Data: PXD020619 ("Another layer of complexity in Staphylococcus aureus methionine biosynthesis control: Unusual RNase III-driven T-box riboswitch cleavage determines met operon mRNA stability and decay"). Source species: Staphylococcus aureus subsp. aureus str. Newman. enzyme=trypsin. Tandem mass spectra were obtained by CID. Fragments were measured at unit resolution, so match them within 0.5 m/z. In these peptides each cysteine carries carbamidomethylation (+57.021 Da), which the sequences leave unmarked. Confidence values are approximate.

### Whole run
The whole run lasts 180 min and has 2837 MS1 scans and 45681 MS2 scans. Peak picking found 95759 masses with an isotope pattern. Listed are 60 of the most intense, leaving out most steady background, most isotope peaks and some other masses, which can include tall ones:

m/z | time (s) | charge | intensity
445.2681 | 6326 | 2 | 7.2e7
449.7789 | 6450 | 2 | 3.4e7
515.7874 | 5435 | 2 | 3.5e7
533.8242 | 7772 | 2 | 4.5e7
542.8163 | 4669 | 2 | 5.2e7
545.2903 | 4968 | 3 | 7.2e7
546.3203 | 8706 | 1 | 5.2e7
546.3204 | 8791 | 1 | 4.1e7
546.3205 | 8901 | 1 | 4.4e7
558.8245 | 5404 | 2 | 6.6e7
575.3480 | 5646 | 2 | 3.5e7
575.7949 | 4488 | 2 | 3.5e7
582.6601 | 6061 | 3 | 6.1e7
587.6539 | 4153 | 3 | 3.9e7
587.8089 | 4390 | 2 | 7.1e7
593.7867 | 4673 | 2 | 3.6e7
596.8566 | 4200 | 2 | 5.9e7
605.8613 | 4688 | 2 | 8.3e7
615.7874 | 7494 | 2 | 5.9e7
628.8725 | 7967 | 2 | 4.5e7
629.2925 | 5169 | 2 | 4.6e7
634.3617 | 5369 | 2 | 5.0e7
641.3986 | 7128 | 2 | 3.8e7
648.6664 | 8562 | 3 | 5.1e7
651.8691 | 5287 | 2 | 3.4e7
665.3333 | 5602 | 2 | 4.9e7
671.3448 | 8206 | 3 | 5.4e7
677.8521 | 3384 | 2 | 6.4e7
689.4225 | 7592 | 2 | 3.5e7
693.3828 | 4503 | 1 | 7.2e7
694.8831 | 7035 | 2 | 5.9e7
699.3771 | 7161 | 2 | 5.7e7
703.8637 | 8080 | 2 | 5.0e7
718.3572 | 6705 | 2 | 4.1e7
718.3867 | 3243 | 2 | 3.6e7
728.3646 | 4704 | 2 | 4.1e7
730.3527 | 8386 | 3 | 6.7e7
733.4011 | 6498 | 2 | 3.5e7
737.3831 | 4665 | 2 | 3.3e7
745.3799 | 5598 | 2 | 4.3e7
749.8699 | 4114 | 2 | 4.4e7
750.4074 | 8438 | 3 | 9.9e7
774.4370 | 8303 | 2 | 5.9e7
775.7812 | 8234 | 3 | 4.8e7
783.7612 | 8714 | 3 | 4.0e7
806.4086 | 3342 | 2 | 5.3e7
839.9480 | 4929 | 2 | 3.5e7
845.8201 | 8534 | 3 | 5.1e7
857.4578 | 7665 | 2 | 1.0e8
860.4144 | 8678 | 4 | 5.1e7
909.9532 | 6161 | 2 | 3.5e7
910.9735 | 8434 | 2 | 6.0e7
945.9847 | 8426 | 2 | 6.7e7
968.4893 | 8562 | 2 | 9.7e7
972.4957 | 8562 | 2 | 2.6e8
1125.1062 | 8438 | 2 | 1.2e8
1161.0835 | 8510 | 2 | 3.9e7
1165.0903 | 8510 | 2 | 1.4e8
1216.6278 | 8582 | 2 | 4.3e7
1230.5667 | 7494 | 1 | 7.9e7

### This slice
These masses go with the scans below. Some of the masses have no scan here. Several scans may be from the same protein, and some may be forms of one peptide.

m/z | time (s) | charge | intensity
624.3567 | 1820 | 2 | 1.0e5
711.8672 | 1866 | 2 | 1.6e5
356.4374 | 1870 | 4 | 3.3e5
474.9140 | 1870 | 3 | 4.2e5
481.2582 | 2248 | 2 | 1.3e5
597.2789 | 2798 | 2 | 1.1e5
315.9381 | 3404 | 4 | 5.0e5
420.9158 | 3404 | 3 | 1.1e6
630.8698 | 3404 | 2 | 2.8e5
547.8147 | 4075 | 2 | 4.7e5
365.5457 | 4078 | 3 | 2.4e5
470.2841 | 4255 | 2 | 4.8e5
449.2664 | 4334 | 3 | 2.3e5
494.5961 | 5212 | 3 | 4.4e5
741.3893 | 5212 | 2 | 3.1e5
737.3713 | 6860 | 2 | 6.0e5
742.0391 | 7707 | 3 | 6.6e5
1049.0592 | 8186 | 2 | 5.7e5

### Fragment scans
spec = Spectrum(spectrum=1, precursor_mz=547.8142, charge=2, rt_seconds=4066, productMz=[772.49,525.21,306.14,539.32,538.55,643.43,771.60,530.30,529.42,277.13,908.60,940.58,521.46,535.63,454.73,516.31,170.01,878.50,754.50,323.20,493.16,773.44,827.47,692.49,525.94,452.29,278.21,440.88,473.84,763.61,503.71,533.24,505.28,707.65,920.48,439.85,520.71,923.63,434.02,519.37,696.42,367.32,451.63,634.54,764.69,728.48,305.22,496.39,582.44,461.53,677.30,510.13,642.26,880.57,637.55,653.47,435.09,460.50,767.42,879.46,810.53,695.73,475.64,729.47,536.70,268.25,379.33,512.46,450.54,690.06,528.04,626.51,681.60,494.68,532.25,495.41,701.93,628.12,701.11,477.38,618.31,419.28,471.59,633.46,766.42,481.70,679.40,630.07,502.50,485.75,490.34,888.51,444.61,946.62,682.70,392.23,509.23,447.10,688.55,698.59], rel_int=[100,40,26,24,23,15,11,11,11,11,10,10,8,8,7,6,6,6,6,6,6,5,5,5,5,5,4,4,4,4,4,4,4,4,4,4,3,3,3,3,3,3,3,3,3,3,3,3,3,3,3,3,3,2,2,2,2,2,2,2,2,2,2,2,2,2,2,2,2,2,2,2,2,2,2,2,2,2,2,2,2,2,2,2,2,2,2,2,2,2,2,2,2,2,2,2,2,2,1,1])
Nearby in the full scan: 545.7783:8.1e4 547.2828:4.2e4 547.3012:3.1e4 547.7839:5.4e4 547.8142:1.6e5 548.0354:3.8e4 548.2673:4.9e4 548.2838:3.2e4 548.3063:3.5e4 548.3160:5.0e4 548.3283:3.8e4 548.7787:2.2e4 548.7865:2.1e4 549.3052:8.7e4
Leading candidate: WK[Label:13C(6)15N(2)]EFEVIK[Label:13C(6)15N(2)]
Reliability: confident
Next best: none close
From: DUF2188 domain-containing protein (NWMN_2406, A0A0H3KIU5)
Fragment matches: 268.25 y2; 305.22 b2-18; 306.14 b2-17; 323.20 b2; 367.32 y3; 452.29 b3; 496.39 y4; 643.43 y5; 728.48 b5; 754.50 y6-18; 772.49 y6; 773.44 y6 isotope; 810.53 b6-17; 827.47 b6; 908.60 y7; 940.58 b7

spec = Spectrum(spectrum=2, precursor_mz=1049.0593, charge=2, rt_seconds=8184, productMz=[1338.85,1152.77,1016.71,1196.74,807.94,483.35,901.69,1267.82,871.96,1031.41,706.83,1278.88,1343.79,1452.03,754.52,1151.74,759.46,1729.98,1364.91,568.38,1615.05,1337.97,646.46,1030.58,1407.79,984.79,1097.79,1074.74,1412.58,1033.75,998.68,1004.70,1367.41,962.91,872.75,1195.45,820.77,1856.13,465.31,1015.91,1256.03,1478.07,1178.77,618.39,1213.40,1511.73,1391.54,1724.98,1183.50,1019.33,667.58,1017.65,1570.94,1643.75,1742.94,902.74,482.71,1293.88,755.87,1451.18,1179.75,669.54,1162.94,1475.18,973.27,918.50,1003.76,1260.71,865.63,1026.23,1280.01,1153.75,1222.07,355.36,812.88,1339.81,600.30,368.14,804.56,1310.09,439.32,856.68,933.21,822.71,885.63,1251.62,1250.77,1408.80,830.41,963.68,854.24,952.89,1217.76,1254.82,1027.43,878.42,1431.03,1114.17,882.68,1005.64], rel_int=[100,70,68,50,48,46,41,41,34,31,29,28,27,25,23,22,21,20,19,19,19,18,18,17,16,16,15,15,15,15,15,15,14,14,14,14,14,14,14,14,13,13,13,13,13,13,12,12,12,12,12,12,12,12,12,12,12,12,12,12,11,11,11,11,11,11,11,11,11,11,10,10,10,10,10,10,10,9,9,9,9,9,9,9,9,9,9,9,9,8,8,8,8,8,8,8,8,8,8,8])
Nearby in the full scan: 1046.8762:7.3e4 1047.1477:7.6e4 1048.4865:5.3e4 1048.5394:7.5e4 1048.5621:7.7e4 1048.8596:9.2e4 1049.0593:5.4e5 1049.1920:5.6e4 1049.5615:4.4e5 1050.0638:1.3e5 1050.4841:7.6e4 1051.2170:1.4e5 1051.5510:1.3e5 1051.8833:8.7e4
Leading candidate: unknown

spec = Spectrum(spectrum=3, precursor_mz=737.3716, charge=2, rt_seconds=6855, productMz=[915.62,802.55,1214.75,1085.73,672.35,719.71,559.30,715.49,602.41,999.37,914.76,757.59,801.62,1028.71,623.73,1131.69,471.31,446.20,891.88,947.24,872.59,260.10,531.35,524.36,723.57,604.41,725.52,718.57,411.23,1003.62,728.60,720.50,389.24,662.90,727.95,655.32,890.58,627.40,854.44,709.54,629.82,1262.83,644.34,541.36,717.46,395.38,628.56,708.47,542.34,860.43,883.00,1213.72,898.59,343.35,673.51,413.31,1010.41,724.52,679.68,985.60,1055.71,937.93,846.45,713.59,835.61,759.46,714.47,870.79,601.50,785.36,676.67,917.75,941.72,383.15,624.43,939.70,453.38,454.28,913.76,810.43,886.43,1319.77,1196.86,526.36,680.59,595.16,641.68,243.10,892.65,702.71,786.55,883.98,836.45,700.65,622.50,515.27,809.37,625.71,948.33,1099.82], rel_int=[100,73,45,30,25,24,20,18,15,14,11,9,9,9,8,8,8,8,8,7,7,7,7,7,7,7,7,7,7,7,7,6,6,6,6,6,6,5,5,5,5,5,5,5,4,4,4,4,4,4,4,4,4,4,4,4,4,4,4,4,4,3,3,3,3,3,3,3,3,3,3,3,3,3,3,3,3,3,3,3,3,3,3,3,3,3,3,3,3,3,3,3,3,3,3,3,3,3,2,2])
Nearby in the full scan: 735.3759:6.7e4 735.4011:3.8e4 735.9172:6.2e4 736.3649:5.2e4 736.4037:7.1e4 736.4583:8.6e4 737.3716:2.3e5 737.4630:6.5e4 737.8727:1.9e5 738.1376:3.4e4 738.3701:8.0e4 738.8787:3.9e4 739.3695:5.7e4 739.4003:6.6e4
Leading candidate: MQEGIISLMQMGK[Label:13C(6)15N(2)]
Reliability: confident
Next best: none close
From: Acetyl-coenzyme A carboxylase carboxyl transferase subunit beta (accD, A6QHN5)
Fragment matches: 243.10 b2-17; 343.35 y3; 389.24 b3; 446.20 b4; 453.38 y4-18; 471.31 y4; 531.35 a5; 541.36 b5-18; 559.30 b5; 602.41 y5; 672.35 b6; 673.51 b6 isotope; 715.49 y6; 759.46 b7; 802.55 y7; 872.59 b8; 898.59 y8-17; 915.62 y8; 985.60 b9-18; 1003.62 b9; 1028.71 y9; 1085.73 y10; 1131.69 b10; 1214.75 y11; 1262.83 b11; 1319.77 b12

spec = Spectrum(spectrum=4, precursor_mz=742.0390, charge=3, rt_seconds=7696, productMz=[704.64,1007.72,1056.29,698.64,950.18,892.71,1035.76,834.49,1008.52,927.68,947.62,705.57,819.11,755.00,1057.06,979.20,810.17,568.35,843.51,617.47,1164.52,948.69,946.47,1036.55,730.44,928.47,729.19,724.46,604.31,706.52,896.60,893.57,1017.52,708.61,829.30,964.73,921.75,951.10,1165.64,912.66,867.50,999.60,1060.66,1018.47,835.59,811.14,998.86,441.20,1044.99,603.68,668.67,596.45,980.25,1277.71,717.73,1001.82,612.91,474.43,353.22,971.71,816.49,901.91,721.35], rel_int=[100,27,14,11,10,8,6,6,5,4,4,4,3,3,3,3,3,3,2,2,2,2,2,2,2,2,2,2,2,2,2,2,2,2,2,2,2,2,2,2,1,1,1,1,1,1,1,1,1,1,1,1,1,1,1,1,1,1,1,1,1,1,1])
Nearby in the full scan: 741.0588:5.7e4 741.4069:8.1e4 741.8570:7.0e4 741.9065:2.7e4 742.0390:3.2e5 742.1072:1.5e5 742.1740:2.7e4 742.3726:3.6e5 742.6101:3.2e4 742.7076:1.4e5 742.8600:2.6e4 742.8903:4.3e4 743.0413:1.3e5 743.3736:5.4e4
Leading candidate: LPDDFQTAEFLLEHGQLDK[Label:13C(6)15N(2)]
Reliability: confident
Next best: none close
From: Acetyl-coenzyme A carboxylase carboxyl transferase subunit beta (accD, A6QHN5)
Fragment matches: 568.35 y5; 704.64 y12(2+) or y18(3+); 755.00 y13(2+); 810.17 y14-18(2+); 819.11 y14(2+); 834.49 y7; 835.59 y7 isotope; 892.71 y15(2+); 947.62 y8; 948.69 y8 isotope; 950.18 y16(2+); 1007.72 y17(2+); 1035.76 b18(2+); 1056.29 y18(2+); 1164.52 b10; 1165.64 b10 isotope

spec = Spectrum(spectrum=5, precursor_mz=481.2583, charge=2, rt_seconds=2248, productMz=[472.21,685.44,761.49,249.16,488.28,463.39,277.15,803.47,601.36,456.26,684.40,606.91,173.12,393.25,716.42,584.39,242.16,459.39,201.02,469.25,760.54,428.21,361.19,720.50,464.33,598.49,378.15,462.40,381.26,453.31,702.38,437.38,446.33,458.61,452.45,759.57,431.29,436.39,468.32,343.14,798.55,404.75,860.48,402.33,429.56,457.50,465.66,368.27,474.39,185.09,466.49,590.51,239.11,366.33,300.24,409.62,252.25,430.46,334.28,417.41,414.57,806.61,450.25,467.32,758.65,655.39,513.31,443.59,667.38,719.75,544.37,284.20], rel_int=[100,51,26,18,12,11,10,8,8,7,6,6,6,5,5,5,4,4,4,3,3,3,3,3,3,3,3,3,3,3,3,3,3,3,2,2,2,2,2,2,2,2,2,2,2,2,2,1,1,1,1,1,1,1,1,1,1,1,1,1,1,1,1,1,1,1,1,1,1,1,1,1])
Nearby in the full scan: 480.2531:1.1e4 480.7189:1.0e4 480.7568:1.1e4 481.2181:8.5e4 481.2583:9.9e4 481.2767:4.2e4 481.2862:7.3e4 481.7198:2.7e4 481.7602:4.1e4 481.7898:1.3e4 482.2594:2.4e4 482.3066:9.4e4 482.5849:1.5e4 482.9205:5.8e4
Leading candidate: YLTVQDSK[Label:13C(6)15N(2)]
Reliability: fairly confident
Next best: none close
From: Acetyl-coenzyme A carboxylase carboxyl transferase subunit beta (accD, A6QHN5)
Fragment matches: 242.16 y2; 249.16 a2; 277.15 b2; 378.15 b3; 459.39 b4-18; 468.32 y4-17; 472.21 parent-18(2+); 584.39 y5; 685.44 y6; 702.38 b6-18; 720.50 b6

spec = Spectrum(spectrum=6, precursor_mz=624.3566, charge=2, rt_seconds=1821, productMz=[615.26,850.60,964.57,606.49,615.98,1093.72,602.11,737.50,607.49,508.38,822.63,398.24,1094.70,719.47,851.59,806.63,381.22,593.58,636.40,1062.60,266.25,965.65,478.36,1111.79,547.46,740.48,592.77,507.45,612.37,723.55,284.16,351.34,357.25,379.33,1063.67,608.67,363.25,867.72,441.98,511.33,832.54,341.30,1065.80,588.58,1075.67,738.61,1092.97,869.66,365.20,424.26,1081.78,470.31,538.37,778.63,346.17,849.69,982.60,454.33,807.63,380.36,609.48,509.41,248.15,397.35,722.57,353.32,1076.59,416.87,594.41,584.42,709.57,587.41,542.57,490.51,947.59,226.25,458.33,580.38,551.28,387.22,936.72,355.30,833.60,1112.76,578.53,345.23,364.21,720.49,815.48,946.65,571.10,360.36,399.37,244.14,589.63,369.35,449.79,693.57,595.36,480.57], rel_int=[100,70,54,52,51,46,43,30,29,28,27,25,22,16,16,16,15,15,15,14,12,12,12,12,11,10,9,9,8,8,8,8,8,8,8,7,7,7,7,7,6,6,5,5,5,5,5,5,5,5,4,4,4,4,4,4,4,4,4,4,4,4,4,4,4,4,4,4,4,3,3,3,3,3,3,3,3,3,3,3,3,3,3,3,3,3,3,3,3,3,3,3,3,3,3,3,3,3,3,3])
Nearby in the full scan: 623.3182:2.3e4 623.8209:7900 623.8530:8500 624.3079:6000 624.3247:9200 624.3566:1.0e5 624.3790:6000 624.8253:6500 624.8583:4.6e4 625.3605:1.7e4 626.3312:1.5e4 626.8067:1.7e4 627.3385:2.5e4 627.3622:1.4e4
Leading candidate: R[Label:13C(6)15N(4)]VIEQTINEK[Label:13C(6)15N(2)]
Reliability: confident
Next best: none close
From: Acetyl-coenzyme A carboxylase carboxyl transferase subunit beta (accD, A6QHN5)
Fragment matches: 248.15 b2-18; 266.25 b2; 284.16 y2; 351.34 a3; 379.33 b3; 381.22 y3-17; 398.24 y3; 399.37 y3 isotope; 508.38 b4; 509.41 b4 isotope; 511.33 y4; 547.46 b9(2+); 612.37 y5; 615.26 parent-18(2+); 636.40 b5; 719.47 b6-18; 737.50 b6; 738.61 b6 isotope; 740.48 y6; 832.54 b7-18; 850.60 b7; 851.59 b7 isotope; 946.65 b8-18; 947.59 b8-17; 964.57 b8; 965.65 b8 isotope; 982.60 y8; 1075.67 b9-18; 1093.72 b9; 1094.70 b9 isotope

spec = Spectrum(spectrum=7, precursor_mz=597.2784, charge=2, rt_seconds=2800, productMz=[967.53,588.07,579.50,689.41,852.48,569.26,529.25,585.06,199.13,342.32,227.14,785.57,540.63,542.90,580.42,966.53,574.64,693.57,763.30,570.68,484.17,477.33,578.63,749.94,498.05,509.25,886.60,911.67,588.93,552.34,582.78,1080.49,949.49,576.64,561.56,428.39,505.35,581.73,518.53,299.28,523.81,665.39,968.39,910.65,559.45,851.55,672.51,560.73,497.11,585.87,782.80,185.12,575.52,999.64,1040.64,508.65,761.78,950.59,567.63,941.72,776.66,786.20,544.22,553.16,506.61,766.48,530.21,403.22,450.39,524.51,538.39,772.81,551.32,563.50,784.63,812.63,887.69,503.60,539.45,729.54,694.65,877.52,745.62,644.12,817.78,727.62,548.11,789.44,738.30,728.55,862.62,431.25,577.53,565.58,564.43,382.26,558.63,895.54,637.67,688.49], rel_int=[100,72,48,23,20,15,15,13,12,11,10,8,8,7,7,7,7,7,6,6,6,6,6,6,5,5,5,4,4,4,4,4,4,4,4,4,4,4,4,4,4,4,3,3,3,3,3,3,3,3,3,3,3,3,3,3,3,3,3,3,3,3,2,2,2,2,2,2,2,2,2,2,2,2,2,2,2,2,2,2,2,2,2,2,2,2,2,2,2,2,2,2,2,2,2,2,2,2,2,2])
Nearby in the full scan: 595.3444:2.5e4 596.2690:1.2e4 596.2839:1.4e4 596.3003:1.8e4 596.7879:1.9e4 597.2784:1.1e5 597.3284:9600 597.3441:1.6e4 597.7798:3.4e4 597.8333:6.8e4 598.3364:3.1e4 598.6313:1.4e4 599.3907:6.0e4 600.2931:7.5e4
Leading candidate: IIDYCTENR[Label:13C(6)15N(4)]
Reliability: confident
Next best: none close
From: Acetyl-coenzyme A carboxylase carboxyl transferase subunit beta (accD, A6QHN5)
Fragment matches: 199.13 a2; 227.14 b2; 299.28 y2; 342.32 b3; 428.39 y3; 477.33 a4; 505.35 b4; 529.25 y4; 530.21 y4 isotope; 588.07 parent-18(2+); 665.39 b5; 689.41 y5; 766.48 b6; 852.48 y6; 877.52 b7-18; 895.54 b7; 949.49 y7-18; 950.59 y7-18 isotope; 967.53 y7; 968.39 y7 isotope; 1080.49 y8

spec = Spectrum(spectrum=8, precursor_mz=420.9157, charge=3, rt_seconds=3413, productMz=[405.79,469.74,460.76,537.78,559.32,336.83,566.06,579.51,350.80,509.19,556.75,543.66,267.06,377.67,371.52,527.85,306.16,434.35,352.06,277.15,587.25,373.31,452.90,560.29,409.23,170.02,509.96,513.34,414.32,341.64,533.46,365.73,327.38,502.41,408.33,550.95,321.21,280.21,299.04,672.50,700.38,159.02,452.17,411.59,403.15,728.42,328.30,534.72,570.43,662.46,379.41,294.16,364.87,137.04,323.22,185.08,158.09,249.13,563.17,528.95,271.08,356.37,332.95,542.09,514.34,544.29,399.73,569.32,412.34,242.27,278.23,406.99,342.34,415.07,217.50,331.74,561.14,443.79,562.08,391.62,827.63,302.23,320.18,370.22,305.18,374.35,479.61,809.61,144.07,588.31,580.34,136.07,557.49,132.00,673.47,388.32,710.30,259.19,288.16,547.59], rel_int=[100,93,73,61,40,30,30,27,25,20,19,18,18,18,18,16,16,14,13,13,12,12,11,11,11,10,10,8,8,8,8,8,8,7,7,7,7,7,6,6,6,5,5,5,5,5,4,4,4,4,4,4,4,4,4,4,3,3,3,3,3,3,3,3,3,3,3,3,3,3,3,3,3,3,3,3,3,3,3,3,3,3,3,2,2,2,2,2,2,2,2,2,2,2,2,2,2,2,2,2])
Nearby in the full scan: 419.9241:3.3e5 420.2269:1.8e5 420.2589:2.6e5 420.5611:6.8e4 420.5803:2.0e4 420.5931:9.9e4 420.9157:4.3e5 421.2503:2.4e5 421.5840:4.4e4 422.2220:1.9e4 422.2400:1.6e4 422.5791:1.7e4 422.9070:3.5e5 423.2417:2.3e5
Against scan 1, this peptide measures about 166.11 Da heavier. The peaks in common include scan 1's b2, b3 and b5. Shifted by that mass: scan 1's y2 to 434.35 (y3 here), y3 to 533.46 (y4 here), y4 to 662.46 (y5 here).
Leading candidate: WK[Label:13C(6)15N(2)]EFEVIK[Label:13C(6)15N(2)]R[Label:13C(6)15N(4)]
Reliability: confident
Next best: none close
From: DUF2188 domain-containing protein (NWMN_2406, A0A0H3KIU5)
Fragment matches: 185.08 y1; 267.06 y4(2+); 306.16 b2-17; 321.21 y2; 323.22 b2; 434.35 y3; 452.17 b3; 460.76 y7-18(2+); 469.74 y7(2+); 533.46 y4; 537.78 y8(2+); 662.46 y5; 728.42 b5

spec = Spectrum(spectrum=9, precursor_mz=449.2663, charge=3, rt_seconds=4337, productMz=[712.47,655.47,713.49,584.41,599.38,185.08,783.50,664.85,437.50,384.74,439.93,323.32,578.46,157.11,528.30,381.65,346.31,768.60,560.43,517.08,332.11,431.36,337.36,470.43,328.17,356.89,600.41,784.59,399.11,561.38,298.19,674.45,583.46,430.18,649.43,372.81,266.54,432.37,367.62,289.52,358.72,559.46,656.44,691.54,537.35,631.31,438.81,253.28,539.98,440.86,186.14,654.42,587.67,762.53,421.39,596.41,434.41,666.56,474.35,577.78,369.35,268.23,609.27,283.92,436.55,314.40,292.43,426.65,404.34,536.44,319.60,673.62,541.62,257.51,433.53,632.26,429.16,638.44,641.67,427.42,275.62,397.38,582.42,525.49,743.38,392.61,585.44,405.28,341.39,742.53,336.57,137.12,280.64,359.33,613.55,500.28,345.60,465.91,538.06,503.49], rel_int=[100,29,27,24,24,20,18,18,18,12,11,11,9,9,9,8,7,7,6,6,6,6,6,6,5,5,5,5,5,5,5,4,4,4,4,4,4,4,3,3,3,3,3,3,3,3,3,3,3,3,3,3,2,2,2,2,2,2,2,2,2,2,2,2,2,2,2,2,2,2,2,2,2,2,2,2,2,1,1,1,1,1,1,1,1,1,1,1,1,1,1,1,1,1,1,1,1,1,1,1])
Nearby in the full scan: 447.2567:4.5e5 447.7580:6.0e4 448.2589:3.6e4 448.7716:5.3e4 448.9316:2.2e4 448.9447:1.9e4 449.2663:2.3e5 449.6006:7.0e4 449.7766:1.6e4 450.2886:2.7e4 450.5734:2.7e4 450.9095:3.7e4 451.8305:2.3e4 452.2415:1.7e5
Leading candidate: QK[Label:13C(6)15N(2)]AIEIANAMLK[Label:13C(6)15N(2)]
Reliability: confident
Next best: none close
From: DUF2188 domain-containing protein (NWMN_2406, A0A0H3KIU5)
Fragment matches: 346.31 b6(2+); 384.74 y7(2+); 431.36 b4-18; 438.81 b8(2+); 470.43 y4; 539.98 b10(2+); 560.43 b5-18; 578.46 b5; 584.41 y5; 585.44 y5 isotope; 596.41 b11(2+); 655.47 y6; 656.44 y6 isotope; 691.54 b6; 762.53 b7; 768.60 y7

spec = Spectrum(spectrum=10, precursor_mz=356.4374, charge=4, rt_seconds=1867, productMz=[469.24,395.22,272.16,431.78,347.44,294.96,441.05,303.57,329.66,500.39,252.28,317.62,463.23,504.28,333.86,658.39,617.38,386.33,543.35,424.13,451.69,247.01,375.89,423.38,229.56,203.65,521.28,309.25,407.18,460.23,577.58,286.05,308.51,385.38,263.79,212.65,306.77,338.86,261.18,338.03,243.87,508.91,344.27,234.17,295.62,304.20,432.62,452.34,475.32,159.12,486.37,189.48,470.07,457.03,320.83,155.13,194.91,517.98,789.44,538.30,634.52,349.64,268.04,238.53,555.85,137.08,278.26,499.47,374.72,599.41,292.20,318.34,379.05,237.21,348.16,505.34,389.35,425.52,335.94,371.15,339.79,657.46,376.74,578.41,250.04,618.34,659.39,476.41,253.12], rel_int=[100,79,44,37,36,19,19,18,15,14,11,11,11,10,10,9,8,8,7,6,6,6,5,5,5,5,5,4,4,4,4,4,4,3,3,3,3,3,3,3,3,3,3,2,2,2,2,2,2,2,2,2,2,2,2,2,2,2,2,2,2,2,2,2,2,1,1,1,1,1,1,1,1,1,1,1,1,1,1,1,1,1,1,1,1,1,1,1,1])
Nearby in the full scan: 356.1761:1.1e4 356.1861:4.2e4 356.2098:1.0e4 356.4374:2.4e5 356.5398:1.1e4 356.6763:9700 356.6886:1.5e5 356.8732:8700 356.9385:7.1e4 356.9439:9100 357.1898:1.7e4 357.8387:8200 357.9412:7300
Leading candidate: QR[Label:13C(6)15N(4)]EPLMDGPHPK[Label:13C(6)15N(2)]
Reliability: confident
Next best: none close
From: DUF2188 domain-containing protein (NWMN_2406, A0A0H3KIU5)
Fragment matches: 234.17 y2-18; 252.28 y2; 272.16 y5(2+); 317.62 b5(2+); 329.66 y6(2+); 333.86 y9(3+); 395.22 y7(2+); 407.18 b3-17; 424.13 b3; 431.78 b7-18(2+); 441.05 b7(2+); 451.69 y8(2+); 469.24 b8(2+); 500.39 y9(2+); 504.28 b4-17; 505.34 b4-17 isotope; 521.28 b4; 543.35 y5; 617.38 b5-17; 618.34 b5-17 isotope; 658.39 y6; 659.39 y6 isotope

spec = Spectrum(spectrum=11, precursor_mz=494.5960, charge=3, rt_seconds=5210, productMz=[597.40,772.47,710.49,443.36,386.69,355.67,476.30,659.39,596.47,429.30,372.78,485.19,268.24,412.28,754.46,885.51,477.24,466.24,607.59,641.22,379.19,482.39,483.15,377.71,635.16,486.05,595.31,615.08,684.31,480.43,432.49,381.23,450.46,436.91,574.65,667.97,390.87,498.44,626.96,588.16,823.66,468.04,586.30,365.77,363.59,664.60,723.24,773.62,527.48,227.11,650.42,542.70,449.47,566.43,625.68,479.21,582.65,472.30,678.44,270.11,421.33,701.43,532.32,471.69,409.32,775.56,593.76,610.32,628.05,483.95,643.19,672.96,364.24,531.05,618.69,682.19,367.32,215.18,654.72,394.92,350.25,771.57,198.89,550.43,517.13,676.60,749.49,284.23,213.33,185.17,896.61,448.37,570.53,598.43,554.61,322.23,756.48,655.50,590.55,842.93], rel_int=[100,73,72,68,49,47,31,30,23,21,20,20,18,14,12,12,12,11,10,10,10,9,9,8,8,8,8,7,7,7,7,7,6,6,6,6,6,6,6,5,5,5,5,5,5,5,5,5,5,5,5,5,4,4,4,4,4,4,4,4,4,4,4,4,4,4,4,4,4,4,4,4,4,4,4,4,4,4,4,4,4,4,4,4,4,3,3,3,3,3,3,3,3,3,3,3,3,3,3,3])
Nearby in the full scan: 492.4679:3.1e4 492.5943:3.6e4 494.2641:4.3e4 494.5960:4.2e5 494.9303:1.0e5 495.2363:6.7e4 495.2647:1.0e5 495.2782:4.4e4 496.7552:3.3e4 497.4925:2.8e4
Leading candidate: NDM[Oxidation]R[Label:13C(6)15N(4)]QTLSEILK[Label:13C(6)15N(2)]
Reliability: confident
Next best: none close
From: Acetyl-coenzyme A carboxylase carboxyl transferase subunit beta (accD, A6QHN5)
Fragment matches: 268.24 y2; 355.67 y6(2+); 377.71 b6-18(2+); 381.23 y3; 386.69 b6(2+); 443.36 b7(2+); 597.40 y5; 598.43 y5 isotope; 710.49 y6; 772.47 b6; 773.62 b6 isotope; 885.51 b7

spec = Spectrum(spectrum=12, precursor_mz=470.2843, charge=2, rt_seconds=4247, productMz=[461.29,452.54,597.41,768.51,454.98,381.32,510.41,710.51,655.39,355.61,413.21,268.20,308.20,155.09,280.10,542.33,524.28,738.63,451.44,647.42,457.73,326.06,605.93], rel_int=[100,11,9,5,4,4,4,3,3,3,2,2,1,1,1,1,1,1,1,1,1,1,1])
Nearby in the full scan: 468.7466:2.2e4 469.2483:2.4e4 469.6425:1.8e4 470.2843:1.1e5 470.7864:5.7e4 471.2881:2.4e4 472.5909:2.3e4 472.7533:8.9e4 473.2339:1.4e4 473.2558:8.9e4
Against scan 11, the neutral mass is about 542.21 Da lighter. The peaks in common include scan 11's y2, y3, y5 and y6.
Leading candidate: QTLSEILK[Label:13C(6)15N(2)]
Reliability: confident
Next best: none close
From: Acetyl-coenzyme A carboxylase carboxyl transferase subunit beta (accD, A6QHN5)
Fragment matches: 268.20 y2; 381.32 y3; 413.21 b4-17; 461.29 parent-18(2+); 510.41 y4; 597.41 y5; 655.39 b6-17; 710.51 y6; 768.51 b7-17

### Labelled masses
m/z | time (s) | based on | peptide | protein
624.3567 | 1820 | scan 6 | R[Label:13C(6)15N(4)]VIEQTINEK[Label:13C(6)15N(2)] | accD
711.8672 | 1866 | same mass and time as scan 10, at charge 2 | QR[Label:13C(6)15N(4)]EPLMDGPHPK[Label:13C(6)15N(2)] | DUF2188 domain-containing protein (A0A0H3KIU5)
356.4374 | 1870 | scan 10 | QR[Label:13C(6)15N(4)]EPLMDGPHPK[Label:13C(6)15N(2)] | DUF2188 domain-containing protein (A0A0H3KIU5)
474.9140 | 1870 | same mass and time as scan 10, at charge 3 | QR[Label:13C(6)15N(4)]EPLMDGPHPK[Label:13C(6)15N(2)] | DUF2188 domain-containing protein (A0A0H3KIU5)
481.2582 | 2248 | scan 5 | YLTVQDSK[Label:13C(6)15N(2)] | accD
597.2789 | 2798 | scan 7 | IIDYCTENR[Label:13C(6)15N(4)] | accD
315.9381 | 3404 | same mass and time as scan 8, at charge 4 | WK[Label:13C(6)15N(2)]EFEVIK[Label:13C(6)15N(2)]R[Label:13C(6)15N(4)] | DUF2188 domain-containing protein (A0A0H3KIU5)
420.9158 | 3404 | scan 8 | WK[Label:13C(6)15N(2)]EFEVIK[Label:13C(6)15N(2)]R[Label:13C(6)15N(4)] | DUF2188 domain-containing protein (A0A0H3KIU5)
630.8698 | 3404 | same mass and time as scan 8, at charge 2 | WK[Label:13C(6)15N(2)]EFEVIK[Label:13C(6)15N(2)]R[Label:13C(6)15N(4)] | DUF2188 domain-containing protein (A0A0H3KIU5)
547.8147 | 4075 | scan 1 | WK[Label:13C(6)15N(2)]EFEVIK[Label:13C(6)15N(2)] | DUF2188 domain-containing protein (A0A0H3KIU5)
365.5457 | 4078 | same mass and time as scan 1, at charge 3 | WK[Label:13C(6)15N(2)]EFEVIK[Label:13C(6)15N(2)] | DUF2188 domain-containing protein (A0A0H3KIU5)
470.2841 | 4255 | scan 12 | QTLSEILK[Label:13C(6)15N(2)] | accD
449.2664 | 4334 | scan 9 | QK[Label:13C(6)15N(2)]AIEIANAMLK[Label:13C(6)15N(2)] | DUF2188 domain-containing protein (A0A0H3KIU5)
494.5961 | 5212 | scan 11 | NDM[Oxidation]R[Label:13C(6)15N(4)]QTLSEILK[Label:13C(6)15N(2)] | accD
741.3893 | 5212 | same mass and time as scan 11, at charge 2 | NDM[Oxidation]R[Label:13C(6)15N(4)]QTLSEILK[Label:13C(6)15N(2)] | accD
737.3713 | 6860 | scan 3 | MQEGIISLMQMGK[Label:13C(6)15N(2)] | accD
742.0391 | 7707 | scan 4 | LPDDFQTAEFLLEHGQLDK[Label:13C(6)15N(2)] | accD
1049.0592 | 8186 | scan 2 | unknown | -

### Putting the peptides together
- Scans 1, 8, 9 and 10: 4 peptides of DUF2188 domain-containing protein (NWMN_2406, A0A0H3KIU5). These scans cover residues 36-56 and 143-154 of its 162 residues.
- Scans 3, 4, 5, 6, 7, 11 and 12: 7 peptides of Acetyl-coenzyme A carboxylase carboxyl transferase subunit beta (accD, A6QHN5). These scans cover residues 14-21, 148-156, 170-182, 234-262 and 267-278 of its 285 residues.